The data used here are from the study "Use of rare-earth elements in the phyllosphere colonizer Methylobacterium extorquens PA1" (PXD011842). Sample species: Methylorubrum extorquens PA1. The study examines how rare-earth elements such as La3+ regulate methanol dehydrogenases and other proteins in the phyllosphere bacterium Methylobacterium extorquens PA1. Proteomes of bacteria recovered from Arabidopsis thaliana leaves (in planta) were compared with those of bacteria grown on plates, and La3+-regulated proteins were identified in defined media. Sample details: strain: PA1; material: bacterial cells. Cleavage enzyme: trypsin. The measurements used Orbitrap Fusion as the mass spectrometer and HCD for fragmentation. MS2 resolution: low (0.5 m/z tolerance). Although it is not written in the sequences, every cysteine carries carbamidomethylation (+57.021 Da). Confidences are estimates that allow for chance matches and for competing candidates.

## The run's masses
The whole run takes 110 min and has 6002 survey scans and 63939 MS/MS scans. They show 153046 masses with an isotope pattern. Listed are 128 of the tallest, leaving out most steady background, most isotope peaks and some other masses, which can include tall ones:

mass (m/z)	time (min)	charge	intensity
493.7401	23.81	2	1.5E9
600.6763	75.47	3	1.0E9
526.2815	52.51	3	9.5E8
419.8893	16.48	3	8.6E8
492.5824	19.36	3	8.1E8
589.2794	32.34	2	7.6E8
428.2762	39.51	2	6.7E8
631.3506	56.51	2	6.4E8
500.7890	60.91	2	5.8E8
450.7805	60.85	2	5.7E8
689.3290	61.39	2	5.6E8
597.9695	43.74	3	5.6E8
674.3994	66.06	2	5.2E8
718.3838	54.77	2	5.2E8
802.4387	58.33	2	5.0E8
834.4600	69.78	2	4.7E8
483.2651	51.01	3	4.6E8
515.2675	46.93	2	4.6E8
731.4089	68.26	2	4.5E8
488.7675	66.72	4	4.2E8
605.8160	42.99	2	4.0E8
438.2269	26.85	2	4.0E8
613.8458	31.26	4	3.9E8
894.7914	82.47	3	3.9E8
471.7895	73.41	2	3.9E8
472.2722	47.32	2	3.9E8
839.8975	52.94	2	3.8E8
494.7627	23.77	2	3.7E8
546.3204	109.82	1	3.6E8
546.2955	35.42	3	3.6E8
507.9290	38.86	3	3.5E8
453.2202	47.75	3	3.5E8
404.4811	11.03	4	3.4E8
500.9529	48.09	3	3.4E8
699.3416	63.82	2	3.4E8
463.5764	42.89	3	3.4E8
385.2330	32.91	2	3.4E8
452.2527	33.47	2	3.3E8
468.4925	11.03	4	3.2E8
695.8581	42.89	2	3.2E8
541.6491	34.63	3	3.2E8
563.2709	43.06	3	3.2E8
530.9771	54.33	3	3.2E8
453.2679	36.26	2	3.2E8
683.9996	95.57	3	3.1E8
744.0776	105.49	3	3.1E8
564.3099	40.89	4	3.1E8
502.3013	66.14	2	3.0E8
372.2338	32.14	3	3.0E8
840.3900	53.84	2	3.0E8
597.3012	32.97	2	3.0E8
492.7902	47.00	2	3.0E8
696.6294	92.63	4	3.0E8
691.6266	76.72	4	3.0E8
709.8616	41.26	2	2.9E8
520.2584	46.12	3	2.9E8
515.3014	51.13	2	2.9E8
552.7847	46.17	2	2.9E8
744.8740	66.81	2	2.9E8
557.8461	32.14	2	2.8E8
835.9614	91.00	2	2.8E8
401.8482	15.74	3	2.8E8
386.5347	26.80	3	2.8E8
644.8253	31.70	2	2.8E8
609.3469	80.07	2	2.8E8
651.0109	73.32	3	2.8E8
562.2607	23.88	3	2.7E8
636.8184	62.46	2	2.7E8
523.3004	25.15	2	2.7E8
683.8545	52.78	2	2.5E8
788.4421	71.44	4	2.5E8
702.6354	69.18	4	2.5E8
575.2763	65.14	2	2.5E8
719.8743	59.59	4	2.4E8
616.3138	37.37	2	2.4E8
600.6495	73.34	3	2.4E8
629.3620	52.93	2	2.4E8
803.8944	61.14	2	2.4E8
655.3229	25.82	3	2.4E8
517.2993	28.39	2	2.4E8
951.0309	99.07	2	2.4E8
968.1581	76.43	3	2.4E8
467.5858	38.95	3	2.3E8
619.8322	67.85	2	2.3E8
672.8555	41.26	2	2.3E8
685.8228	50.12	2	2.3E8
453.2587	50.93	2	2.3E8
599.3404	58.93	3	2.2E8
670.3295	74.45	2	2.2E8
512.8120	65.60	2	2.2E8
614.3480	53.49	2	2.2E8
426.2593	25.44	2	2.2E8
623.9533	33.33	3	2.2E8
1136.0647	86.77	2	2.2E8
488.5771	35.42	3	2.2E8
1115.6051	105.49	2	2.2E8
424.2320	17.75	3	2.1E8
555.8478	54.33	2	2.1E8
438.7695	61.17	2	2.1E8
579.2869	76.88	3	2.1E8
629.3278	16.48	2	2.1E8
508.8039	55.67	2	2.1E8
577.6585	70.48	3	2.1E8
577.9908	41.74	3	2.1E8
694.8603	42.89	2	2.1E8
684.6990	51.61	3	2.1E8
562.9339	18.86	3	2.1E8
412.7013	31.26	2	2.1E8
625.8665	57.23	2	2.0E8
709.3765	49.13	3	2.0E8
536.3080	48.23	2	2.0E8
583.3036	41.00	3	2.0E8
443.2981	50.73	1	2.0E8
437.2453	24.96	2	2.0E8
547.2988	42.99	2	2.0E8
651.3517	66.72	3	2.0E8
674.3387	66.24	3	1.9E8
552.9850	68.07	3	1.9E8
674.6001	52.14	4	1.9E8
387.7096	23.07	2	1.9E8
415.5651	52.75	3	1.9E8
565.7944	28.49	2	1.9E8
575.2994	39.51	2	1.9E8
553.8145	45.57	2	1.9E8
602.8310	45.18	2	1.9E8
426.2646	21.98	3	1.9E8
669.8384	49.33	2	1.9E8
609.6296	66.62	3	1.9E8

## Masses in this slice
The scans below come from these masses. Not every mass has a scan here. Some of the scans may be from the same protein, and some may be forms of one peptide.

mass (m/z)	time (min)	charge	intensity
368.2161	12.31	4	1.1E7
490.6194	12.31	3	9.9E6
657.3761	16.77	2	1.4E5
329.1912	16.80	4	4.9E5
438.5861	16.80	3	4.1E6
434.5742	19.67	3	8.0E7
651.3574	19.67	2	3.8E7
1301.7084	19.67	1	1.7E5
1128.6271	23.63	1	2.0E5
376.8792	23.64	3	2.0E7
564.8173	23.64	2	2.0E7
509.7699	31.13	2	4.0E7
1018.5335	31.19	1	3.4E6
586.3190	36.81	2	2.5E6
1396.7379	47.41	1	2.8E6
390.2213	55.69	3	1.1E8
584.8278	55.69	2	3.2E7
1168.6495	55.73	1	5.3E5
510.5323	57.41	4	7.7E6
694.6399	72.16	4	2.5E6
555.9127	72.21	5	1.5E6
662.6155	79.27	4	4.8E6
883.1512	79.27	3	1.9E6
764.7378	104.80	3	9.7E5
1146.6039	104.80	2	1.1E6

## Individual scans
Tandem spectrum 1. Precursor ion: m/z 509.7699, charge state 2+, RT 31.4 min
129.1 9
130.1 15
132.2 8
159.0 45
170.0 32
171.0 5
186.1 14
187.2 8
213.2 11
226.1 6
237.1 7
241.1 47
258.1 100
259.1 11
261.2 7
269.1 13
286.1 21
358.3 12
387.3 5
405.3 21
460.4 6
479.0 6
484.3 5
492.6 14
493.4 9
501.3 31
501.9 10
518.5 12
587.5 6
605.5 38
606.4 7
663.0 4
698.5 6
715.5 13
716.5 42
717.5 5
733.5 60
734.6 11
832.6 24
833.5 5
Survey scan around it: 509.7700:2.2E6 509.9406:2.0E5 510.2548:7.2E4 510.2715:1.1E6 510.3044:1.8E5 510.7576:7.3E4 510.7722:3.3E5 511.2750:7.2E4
Fragment assignments:
m/z 261.2: y2 +NK
m/z 405.3: y4 +GS
m/z 518.5: y5 +L
m/z 605.5: y6 +S
m/z 733.5: y7 +Q
m/z 832.6: y8 +V
m/z 129.1: y1-H2O
m/z 130.1: y1-NH3
m/z 387.3: y4-H2O
m/z 587.5: y6-H2O
m/z 715.5: y7-H2O
m/z 358.3: y7-H2O++
m/z 484.3: b4-NH3
m/z 258.1: a2
m/z 606.4: y6 iso1
m/z 734.6: y7 iso1
m/z 833.5: y8 iso1
Peptide call: WVQSLGSNK (prob. 0.99)

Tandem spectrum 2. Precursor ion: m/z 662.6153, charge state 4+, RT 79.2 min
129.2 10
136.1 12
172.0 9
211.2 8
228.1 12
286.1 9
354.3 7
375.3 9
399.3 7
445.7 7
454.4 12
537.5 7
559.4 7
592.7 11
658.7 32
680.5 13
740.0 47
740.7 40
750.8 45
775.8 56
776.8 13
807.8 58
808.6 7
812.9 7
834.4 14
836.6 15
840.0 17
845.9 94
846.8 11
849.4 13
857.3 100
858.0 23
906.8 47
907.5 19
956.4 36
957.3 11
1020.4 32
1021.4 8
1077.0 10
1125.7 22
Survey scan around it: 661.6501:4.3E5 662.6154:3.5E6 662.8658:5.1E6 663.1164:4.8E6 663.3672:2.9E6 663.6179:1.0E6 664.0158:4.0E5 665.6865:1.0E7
Fragment assignments:
m/z 375.3: y3 +VTR
m/z 559.4: y5 +AL
m/z 740.0: y12++
m/z 775.8: y13++ +A
m/z 857.3: y14++ +Y
m/z 906.8: y15++ +V
m/z 956.4: y16++ +V
m/z 1020.4: y17++ +K
m/z 680.5: y17+++
m/z 1077.0: y18++ +I
m/z 750.8: y19+++ +P
m/z 807.8: y21+++ +GN
m/z 845.9: y22+++ +N
m/z 228.1: b2 +IN
m/z 399.3: b4 +GN
m/z 836.6: b8
m/z 211.2: b2-NH3
m/z 907.5: a9
m/z 136.1: imm Y
Peptide call: INGNPIKVVYAYSRPEWTALVTR (prob. 0.99)

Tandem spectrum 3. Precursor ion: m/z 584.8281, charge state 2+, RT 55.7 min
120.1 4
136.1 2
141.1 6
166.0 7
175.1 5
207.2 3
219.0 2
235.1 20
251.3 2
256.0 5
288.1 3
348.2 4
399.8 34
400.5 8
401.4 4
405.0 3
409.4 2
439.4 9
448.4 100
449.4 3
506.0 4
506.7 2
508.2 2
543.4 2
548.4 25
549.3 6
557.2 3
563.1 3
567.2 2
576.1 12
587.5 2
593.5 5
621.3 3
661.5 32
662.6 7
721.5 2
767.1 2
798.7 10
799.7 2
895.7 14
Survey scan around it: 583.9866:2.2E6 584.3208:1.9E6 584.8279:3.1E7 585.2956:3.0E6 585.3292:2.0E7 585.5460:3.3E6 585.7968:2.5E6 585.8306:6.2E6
Fragment assignments:
m/z 175.1: y1 +R
m/z 288.1: y2 +I
m/z 548.4: y4 +FL
m/z 661.5: y5 +I
m/z 798.7: y6 +H
m/z 399.8: y6++
m/z 895.7: y7 +P
m/z 448.4: y7++
m/z 506.0: y8++ +D
m/z 508.2: b5
m/z 621.3: b6 +I
m/z 141.1: b2-H2O
m/z 256.0: b3-H2O
m/z 576.1: p-H2O++
m/z 120.1: imm F
m/z 549.3: y4 iso1
m/z 662.6: y5 iso1
m/z 799.7: y6 iso1
Peptide call: GTDPHIFLIR (prob. 0.99)

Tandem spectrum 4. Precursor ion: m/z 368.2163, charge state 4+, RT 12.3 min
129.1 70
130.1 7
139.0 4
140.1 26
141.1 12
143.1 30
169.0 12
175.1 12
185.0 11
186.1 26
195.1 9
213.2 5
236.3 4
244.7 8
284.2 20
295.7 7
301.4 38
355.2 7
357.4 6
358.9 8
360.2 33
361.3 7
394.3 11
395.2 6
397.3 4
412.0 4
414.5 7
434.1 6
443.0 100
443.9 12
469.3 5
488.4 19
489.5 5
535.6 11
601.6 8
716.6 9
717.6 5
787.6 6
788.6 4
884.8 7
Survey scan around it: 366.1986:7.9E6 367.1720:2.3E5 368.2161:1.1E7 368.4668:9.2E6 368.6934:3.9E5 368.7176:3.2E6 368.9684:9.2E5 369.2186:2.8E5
Fragment assignments:
m/z 175.1: y1 +R
m/z 360.2: y3 +GK
m/z 488.4: y4 +K
m/z 244.7: y4++
m/z 601.6: y5 +L
m/z 301.4: y5++
m/z 716.6: y6 +D
m/z 358.9: y6++
m/z 787.6: y7 +A
m/z 394.3: y7++
m/z 884.8: y8 +P
m/z 443.0: y8++
m/z 535.6: y10++ +GK
m/z 357.4: y10+++
m/z 213.2: b2-H2O
m/z 361.3: y3 iso1
m/z 489.5: y4 iso1
m/z 717.6: y6 iso1
Peptide call: ETGIGKPADLKGKR (prob. 0.99)

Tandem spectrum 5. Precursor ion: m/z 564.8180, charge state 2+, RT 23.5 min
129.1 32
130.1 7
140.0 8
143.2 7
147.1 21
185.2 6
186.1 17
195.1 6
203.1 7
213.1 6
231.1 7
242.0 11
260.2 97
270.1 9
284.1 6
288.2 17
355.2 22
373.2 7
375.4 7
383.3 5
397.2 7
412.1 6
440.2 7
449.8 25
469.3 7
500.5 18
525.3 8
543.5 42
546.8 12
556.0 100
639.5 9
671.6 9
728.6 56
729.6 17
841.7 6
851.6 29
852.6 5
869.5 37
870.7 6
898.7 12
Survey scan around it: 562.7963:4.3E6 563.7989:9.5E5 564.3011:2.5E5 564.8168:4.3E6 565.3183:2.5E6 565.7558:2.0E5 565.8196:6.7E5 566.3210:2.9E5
Compared with scan 4, the neutral mass is about 341.21 Da lighter. Shifted by that mass: that scan's y4 to 147.1 (y1 here), y6 to 375.4 (y3 here), y8 to 543.5 (y5 here).
Fragment assignments:
m/z 147.1: y1 +K
m/z 375.4: y3 +DL
m/z 543.5: y5 +PA
m/z 671.6: y6 +K
m/z 728.6: y7 +G
m/z 841.7: y8 +I
m/z 898.7: y9 +G
m/z 449.8: y9++
m/z 500.5: y10++ +T
m/z 231.1: b2 +ET
m/z 288.2: b3 +G
m/z 869.5: b9
m/z 129.1: y1-H2O
m/z 525.3: y5-H2O
m/z 213.1: b2-H2O
m/z 270.1: b3-H2O
m/z 383.3: b4-H2O
m/z 440.2: b5-H2O
m/z 851.6: b9-H2O
m/z 203.1: a2
m/z 373.2: a4
m/z 260.2: a3 or y2
m/z 556.0: p-H2O++
m/z 729.6: y7 iso1
m/z 870.7: b9 iso1
Peptide call: ETGIGKPADLK (prob. 0.99)

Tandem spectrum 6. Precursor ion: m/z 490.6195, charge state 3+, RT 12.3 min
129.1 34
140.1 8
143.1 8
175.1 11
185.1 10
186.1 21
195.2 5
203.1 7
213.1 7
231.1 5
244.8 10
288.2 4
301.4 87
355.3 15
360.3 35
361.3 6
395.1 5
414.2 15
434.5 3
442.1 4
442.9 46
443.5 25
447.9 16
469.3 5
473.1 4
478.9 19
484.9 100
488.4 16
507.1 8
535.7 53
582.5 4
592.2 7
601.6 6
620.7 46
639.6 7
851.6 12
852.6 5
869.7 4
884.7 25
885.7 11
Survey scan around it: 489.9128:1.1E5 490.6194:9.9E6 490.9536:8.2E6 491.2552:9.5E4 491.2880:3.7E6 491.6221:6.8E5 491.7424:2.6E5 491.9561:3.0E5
The same neutral mass as scan 4, at another charge and at about the same time. The peaks in common include scan 4's y3, y4, y4++, y5, y5++, y8, y8++ and y10++.
Fragment assignments:
m/z 175.1: y1 +R
m/z 360.3: y3 +GK
m/z 488.4: y4 +K
m/z 244.8: y4++
m/z 601.6: y5 +L
m/z 301.4: y5++
m/z 884.7: y8 +PAD
m/z 442.9: y8++
m/z 507.1: y9++ +K
m/z 535.7: y10++ +G
m/z 592.2: y11++ +I
m/z 395.1: y11+++
m/z 620.7: y12++ +G
m/z 414.2: y12+++
m/z 447.9: y13+++ +T
m/z 231.1: b2 +ET
m/z 288.2: b3 +G
m/z 869.7: b9
m/z 213.1: b2-H2O
m/z 851.6: b9-H2O
m/z 639.6: b13-H2O++
m/z 203.1: a2
m/z 484.9: p-H2O+++
m/z 361.3: y3 iso1
m/z 852.6: b9-H2O iso1
m/z 885.7: y8 iso1
Peptide call: ETGIGKPADLKGKR (prob. 0.99)

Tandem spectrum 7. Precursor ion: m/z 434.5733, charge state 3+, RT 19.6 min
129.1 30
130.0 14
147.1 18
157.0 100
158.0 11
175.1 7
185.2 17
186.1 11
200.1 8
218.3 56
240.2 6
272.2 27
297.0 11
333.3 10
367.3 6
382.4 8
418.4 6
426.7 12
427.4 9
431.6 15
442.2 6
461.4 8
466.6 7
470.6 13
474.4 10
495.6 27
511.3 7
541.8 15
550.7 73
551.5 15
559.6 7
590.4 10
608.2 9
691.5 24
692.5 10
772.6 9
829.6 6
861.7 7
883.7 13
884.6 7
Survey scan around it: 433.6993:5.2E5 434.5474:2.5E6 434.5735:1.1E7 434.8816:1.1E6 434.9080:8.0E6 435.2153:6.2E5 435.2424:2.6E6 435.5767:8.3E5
Fragment assignments:
m/z 147.1: y1 +K
m/z 218.3: y2 +A
m/z 333.3: y3 +D
m/z 461.4: y4 +K
m/z 590.4: y5 +E
m/z 691.5: y6 +T
m/z 861.7: y8 +GL
m/z 431.6: y8++
m/z 495.6: y10++ +GA
m/z 559.6: y11++ +Q
m/z 185.2: b2 +AL
m/z 200.1: y2-H2O
m/z 157.0: a2 or b3++
m/z 692.5: y6 iso1
Peptide call: ALQGAGLTEKDAK (prob. 0.99)

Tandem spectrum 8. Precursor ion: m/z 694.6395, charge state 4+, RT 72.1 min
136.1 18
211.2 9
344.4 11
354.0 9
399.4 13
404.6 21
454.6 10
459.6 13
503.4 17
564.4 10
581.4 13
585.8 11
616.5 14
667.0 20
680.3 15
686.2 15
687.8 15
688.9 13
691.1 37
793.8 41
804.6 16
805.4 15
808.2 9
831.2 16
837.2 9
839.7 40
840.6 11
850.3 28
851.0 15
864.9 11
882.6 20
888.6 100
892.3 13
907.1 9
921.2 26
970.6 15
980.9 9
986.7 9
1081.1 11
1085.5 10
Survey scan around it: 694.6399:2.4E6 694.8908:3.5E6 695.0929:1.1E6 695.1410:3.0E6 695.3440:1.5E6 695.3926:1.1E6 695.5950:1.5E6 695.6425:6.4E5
Relative to scan 2, this peptide measures about 128.10 Da heavier. Shared peaks include scan 2's b4. Moved by the same mass, divided by the ion's charge: scan 2's y3 to 503.4 (y4 here), y5 to 687.8 (y6 here), y13++ to 839.7 (y14++ here), y14++ to 921.2 (y15++ here), y15++ to 970.6 (y16++ here).
Fragment assignments:
m/z 404.6: y3 +TRK
m/z 503.4: y4 +V
m/z 616.5: y5 +L
m/z 687.8: y6 +A
m/z 344.4: y6++
m/z 839.7: y14++
m/z 921.2: y15++ +Y
m/z 970.6: y16++ +V
m/z 888.6: y23+++
m/z 399.4: b4
m/z 585.8: b11++
m/z 667.0: b12++ +Y
m/z 837.2: b15++ +SRP
m/z 1081.1: b19++
m/z 211.2: b2-NH3
m/z 136.1: imm Y
Peptide call: INGNPIKVVYAYSRPEWTALVTRK (prob. 0.99)

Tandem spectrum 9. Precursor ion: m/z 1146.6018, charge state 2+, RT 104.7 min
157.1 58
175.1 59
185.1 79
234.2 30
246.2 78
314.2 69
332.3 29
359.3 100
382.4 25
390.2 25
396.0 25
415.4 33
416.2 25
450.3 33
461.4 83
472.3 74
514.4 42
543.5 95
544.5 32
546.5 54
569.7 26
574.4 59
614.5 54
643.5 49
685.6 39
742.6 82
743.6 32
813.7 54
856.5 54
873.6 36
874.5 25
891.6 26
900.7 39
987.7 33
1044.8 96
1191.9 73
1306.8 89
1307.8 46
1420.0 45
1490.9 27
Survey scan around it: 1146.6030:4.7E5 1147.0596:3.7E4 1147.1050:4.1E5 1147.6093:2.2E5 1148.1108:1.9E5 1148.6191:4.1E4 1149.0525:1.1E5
Fragment assignments:
m/z 175.1: y1 +R
m/z 246.2: y2 +A
m/z 359.3: y3 +L
m/z 472.3: y4 +L
m/z 543.5: y5 +A
m/z 614.5: y6 +A
m/z 685.6: y7 +A
m/z 742.6: y8 +G
m/z 813.7: y9 +A
m/z 900.7: y10 +S
m/z 987.7: y11 +S
m/z 1044.8: y12 +G
m/z 1191.9: y13 +F
m/z 1306.8: y14 +D
m/z 1420.0: y15 +I
m/z 1490.9: y16 +A
m/z 185.1: b2 +AL
m/z 314.2: b3 +E
m/z 461.4: b4 +F
m/z 574.4: b5 +L
m/z 873.6: b9
m/z 856.5: b9-NH3
m/z 546.5: a5
m/z 157.1: a2 or y1-H2O
m/z 544.5: y5 iso1
m/z 743.6: y8 iso1
m/z 874.5: b9 iso1
m/z 1307.8: y14 iso1
Peptide call: ALEFLNGGAIDFGSSAGAAALLAR (prob. 0.99)

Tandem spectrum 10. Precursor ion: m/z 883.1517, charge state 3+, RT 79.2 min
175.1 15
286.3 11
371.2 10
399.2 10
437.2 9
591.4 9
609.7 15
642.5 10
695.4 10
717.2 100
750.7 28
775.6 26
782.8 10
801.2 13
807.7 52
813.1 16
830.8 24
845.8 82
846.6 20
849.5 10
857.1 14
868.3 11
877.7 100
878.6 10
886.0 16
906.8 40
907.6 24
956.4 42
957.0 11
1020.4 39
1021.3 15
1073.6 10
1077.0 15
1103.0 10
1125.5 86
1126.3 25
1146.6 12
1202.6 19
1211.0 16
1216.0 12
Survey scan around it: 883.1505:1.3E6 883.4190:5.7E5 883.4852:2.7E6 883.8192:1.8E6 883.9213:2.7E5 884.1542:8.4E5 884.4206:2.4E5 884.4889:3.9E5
The same neutral mass as scan 2, in a different charge state and at about the same time. Recurring here: scan 2's y14++, y15++, y16++, y17++, y18++, y19+++, y21+++ and y22+++.
Fragment assignments:
m/z 175.1: y1 +R
m/z 846.6: y7
m/z 775.6: y13++
m/z 857.1: y14++ +Y
m/z 906.8: y15++ +V
m/z 956.4: y16++ +V
m/z 1020.4: y17++ +K
m/z 1077.0: y18++ +I
m/z 1125.5: y19++ +P
m/z 750.7: y19+++
m/z 1211.0: y21++ +GN
m/z 807.7: y21+++
m/z 845.8: y22+++ +N
m/z 399.2: b4
m/z 642.5: y6-H2O
m/z 591.4: b6-H2O
m/z 371.2: a4
Peptide call: INGNPIKVVYAYSRPEWTALVTR (prob. 0.90)

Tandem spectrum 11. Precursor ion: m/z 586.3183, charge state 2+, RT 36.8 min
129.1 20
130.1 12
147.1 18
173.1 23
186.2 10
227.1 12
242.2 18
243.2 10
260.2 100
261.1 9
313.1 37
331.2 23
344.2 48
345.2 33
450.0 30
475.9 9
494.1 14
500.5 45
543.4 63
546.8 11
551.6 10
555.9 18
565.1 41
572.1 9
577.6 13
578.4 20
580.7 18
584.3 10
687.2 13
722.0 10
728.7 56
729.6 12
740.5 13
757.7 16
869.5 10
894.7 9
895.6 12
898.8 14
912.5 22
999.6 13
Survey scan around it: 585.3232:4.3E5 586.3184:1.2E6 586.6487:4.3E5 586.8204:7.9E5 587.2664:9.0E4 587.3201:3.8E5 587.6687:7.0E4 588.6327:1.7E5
Relative to scan 5, this peptide measures about 43.00 Da heavier. Recurring here: that scan's y1, y5, y7, y9, y9++ and y10++. Shifted by that mass: that scan's b3 to 331.2, b9 to 912.5.
Fragment assignments:
m/z 147.1: y1 +K
m/z 260.2: y2 +L
m/z 543.4: y5 +PAD
m/z 728.7: y7 +GK
m/z 898.8: y9 +GI
m/z 450.0: y9++
m/z 999.6: y10 +T
m/z 500.5: y10++
m/z 173.1: b1 +(carb)-E
m/z 331.2: b3 +TG
m/z 912.5: b9
m/z 129.1: y1-H2O
m/z 242.2: y2-H2O
m/z 313.1: b3-H2O
m/z 895.6: b9-NH3
m/z 577.6: p-H2O++
m/z 729.6: y7 iso1
Peptide call: (carb)-ETGIGKPADLK (prob. 0.90)

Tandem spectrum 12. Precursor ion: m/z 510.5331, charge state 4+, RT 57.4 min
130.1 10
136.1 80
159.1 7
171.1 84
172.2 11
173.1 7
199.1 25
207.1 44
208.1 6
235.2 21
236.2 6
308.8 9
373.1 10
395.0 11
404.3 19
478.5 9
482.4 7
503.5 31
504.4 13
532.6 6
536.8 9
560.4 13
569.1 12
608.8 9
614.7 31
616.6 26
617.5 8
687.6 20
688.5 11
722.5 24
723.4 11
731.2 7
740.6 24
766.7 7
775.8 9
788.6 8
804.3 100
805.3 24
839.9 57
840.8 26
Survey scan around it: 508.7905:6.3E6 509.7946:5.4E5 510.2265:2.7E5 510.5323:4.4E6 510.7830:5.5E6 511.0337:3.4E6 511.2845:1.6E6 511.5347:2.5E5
Relative to scan 8, the neutral mass is about 736.43 Da lighter. The peaks in common include scan 8's y3, y4, y5, y6 and y14++.
Fragment assignments:
m/z 404.3: y3 +TRK
m/z 503.5: y4 +V
m/z 616.6: y5 +L
m/z 308.8: y5++
m/z 687.6: y6 +A
m/z 788.6: y7 +T
m/z 722.5: y12++
m/z 482.4: y12+++
m/z 804.3: y13++ +Y
m/z 536.8: y13+++
m/z 839.9: y14++ +A
m/z 560.4: y14+++
m/z 614.7: y15+++ +Y
m/z 199.1: b2 +VV
m/z 136.1: imm Y
m/z 159.1: imm W
m/z 504.4: y4 iso1
m/z 688.5: y6 iso1
Peptide call: VVYAYSRPEWTALVTRK (prob. 0.99)

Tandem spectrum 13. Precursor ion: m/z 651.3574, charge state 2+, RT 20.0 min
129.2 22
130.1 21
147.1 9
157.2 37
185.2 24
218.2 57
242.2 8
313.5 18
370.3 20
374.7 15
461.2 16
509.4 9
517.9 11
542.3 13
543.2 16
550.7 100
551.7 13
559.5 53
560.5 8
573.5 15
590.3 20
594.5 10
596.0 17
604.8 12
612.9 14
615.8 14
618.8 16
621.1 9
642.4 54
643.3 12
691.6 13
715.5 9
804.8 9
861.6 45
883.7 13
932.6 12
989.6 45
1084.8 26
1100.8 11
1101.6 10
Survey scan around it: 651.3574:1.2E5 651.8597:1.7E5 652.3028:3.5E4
The same neutral mass as scan 7, at another charge and at about the same time. Shared peaks include that scan's b2, y1, y2, y4, y5, y6, y8 and y11++.
Fragment assignments:
m/z 147.1: y1 +K
m/z 218.2: y2 +A
m/z 461.2: y4 +KD
m/z 590.3: y5 +E
m/z 691.6: y6 +T
m/z 804.8: y7 +L
m/z 861.6: y8 +G
m/z 932.6: y9 +A
m/z 989.6: y10 +G
m/z 559.5: y11++ +Q
m/z 615.8: y12++ +L
m/z 185.2: b2 +AL
m/z 313.5: b3 +Q
m/z 370.3: b4 +G
m/z 1084.8: b11
m/z 129.2: y1-H2O
m/z 550.7: y11-H2O++
m/z 594.5: b7-NH3
m/z 157.2: a2
m/z 642.4: p-H2O++
Peptide call: ALQGAGLTEKDAK (prob. 0.99)

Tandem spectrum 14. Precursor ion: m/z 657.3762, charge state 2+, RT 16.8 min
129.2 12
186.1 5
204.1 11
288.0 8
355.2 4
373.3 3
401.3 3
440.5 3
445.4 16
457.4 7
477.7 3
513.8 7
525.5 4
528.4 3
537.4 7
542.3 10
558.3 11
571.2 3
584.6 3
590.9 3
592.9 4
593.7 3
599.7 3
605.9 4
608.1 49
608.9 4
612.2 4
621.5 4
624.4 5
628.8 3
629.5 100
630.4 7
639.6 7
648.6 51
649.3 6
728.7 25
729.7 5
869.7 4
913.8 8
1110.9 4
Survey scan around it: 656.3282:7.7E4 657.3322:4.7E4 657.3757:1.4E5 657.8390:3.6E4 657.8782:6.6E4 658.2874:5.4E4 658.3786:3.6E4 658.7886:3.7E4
Relative to scan 4, this peptide measures about 156.10 Da lighter. Moved by the same mass, divided by the ion's charge: that scan's y3 to 204.1 (y2 here), y5 to 445.4 (y4 here), y8 to 728.7 (y7 here), y10++ to 457.4 (y9++ here).
Fragment assignments:
m/z 204.1: y2 +GK
m/z 445.4: y4 +LK
m/z 728.7: y7 +PAD
m/z 913.8: y9 +GK
m/z 457.4: y9++
m/z 513.8: y10++ +I
m/z 592.9: y12++ +TG
m/z 288.0: b3 +ETG
m/z 401.3: b4 +I
m/z 129.2: y1-H2O
m/z 186.1: y2-H2O
m/z 373.3: a4
m/z 558.3: a6
m/z 542.3: y5-H2O or y11++
m/z 648.6: p-H2O++
m/z 729.7: y7 iso1
Peptide call: ETGIGKPADLKGK (prob. 0.99)

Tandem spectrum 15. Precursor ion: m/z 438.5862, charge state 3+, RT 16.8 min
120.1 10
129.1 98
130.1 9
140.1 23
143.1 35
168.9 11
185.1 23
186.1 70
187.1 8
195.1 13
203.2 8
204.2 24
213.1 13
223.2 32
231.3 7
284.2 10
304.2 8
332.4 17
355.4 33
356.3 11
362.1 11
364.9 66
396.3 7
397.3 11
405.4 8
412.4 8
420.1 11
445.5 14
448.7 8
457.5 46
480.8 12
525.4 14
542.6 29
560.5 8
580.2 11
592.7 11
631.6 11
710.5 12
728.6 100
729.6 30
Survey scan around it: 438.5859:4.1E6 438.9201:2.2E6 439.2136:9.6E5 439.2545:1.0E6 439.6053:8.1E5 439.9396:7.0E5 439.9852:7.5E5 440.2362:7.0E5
Same neutral mass as scan 14, in a different charge state and at about the same time. The peaks in common include that scan's y2, y4, y7 and y9++.
Fragment assignments:
m/z 204.2: y2 +GK
m/z 332.4: y3 +K
m/z 445.5: y4 +L
m/z 223.2: y4++
m/z 560.5: y5 +D
m/z 631.6: y6 +A
m/z 728.6: y7 +P
m/z 364.9: y7++
m/z 457.5: y9++ +GK
m/z 542.6: y11++ +GI
m/z 362.1: y11+++
m/z 231.3: b2 +ET
m/z 213.1: b2-H2O
m/z 203.2: a2
m/z 729.6: y7 iso1
Peptide call: ETGIGKPADLKGK (prob. 0.99)

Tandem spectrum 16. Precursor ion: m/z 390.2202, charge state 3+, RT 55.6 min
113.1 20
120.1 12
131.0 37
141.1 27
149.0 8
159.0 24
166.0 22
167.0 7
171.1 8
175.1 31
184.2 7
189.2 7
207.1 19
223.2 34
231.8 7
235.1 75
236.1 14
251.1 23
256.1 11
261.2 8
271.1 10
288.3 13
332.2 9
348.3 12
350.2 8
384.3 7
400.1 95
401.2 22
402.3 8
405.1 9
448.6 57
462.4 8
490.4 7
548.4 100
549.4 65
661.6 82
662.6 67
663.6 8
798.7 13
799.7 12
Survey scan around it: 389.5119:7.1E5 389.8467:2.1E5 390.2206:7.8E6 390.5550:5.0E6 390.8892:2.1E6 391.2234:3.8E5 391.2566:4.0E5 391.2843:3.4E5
The same neutral mass as scan 3, in a different charge state and at about the same time. Shared peaks include scan 3's y1, y2, y4, y5, y6, y6++ and y7++.
Fragment assignments:
m/z 175.1: y1 +R
m/z 288.3: y2 +I
m/z 548.4: y4 +FL
m/z 661.6: y5 +I
m/z 798.7: y6 +H
m/z 400.1: y6++
m/z 448.6: y7++ +P
m/z 159.0: b2 +GT
m/z 271.1: y2-NH3
m/z 141.1: b2-H2O
m/z 256.1: b3-H2O
m/z 490.4: b5-H2O
m/z 131.0: a2
m/z 120.1: imm F
Peptide call: GTDPHIFLIR (prob. 0.99)

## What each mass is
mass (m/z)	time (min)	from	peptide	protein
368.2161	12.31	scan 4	ETGIGKPADLKGKR	Putative aliphatic sulfonates-binding protein (A0AAX3WFX3)
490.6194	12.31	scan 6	ETGIGKPADLKGKR	Putative aliphatic sulfonates-binding protein (A0AAX3WFX3)
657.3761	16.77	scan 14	ETGIGKPADLKGK	Putative aliphatic sulfonates-binding protein (A0AAX3WFX3)
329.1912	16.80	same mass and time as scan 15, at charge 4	ETGIGKPADLKGK	Putative aliphatic sulfonates-binding protein (A0AAX3WFX3)
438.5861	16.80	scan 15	ETGIGKPADLKGK	Putative aliphatic sulfonates-binding protein (A0AAX3WFX3)
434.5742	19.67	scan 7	ALQGAGLTEKDAK	Putative aliphatic sulfonates-binding protein (A0AAX3WFX3)
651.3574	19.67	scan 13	ALQGAGLTEKDAK	Putative aliphatic sulfonates-binding protein (A0AAX3WFX3)
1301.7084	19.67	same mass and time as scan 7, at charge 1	ALQGAGLTEKDAK	Putative aliphatic sulfonates-binding protein (A0AAX3WFX3)
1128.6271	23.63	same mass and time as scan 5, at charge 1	ETGIGKPADLK	Putative aliphatic sulfonates-binding protein (A0AAX3WFX3)
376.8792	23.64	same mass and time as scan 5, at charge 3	ETGIGKPADLK	Putative aliphatic sulfonates-binding protein (A0AAX3WFX3)
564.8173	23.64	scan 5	ETGIGKPADLK	Putative aliphatic sulfonates-binding protein (A0AAX3WFX3)
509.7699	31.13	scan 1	WVQSLGSNK	Putative aliphatic sulfonates-binding protein (A0AAX3WFX3)
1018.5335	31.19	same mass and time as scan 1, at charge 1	WVQSLGSNK	Putative aliphatic sulfonates-binding protein (A0AAX3WFX3)
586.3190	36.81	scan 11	(carb)-ETGIGKPADLK	Putative aliphatic sulfonates-binding protein (A0AAX3WFX3)
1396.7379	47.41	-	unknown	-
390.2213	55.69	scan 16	GTDPHIFLIR	Putative aliphatic sulfonates-binding protein (A0AAX3WFX3)
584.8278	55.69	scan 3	GTDPHIFLIR	Putative aliphatic sulfonates-binding protein (A0AAX3WFX3)
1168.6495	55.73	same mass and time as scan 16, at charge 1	GTDPHIFLIR	Putative aliphatic sulfonates-binding protein (A0AAX3WFX3)
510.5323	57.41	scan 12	VVYAYSRPEWTALVTRK	Putative aliphatic sulfonates-binding protein (A0AAX3WFX3)
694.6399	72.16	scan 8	INGNPIKVVYAYSRPEWTALVTRK	Putative aliphatic sulfonates-binding protein (A0AAX3WFX3)
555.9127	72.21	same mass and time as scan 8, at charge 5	INGNPIKVVYAYSRPEWTALVTRK	Putative aliphatic sulfonates-binding protein (A0AAX3WFX3)
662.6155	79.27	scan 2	INGNPIKVVYAYSRPEWTALVTR	Putative aliphatic sulfonates-binding protein (A0AAX3WFX3)
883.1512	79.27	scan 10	INGNPIKVVYAYSRPEWTALVTR	Putative aliphatic sulfonates-binding protein (A0AAX3WFX3)
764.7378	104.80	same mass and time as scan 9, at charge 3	ALEFLNGGAIDFGSSAGAAALLAR	Putative aliphatic sulfonates-binding protein (A0AAX3WFX3)
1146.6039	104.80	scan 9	ALEFLNGGAIDFGSSAGAAALLAR	Putative aliphatic sulfonates-binding protein (A0AAX3WFX3)

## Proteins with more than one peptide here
- Scans 1, 2, 3, 4, 5, 6, 7, 8, 9, 10, 11, 12, 13, 14, 15 and 16: 10 peptides of Putative aliphatic sulfonates-binding protein (KEC54_01430, A0AAX3WFX3, Methylorubrum extorquens). These scans cover residues 65-135 and 141-163 of its 324 residues.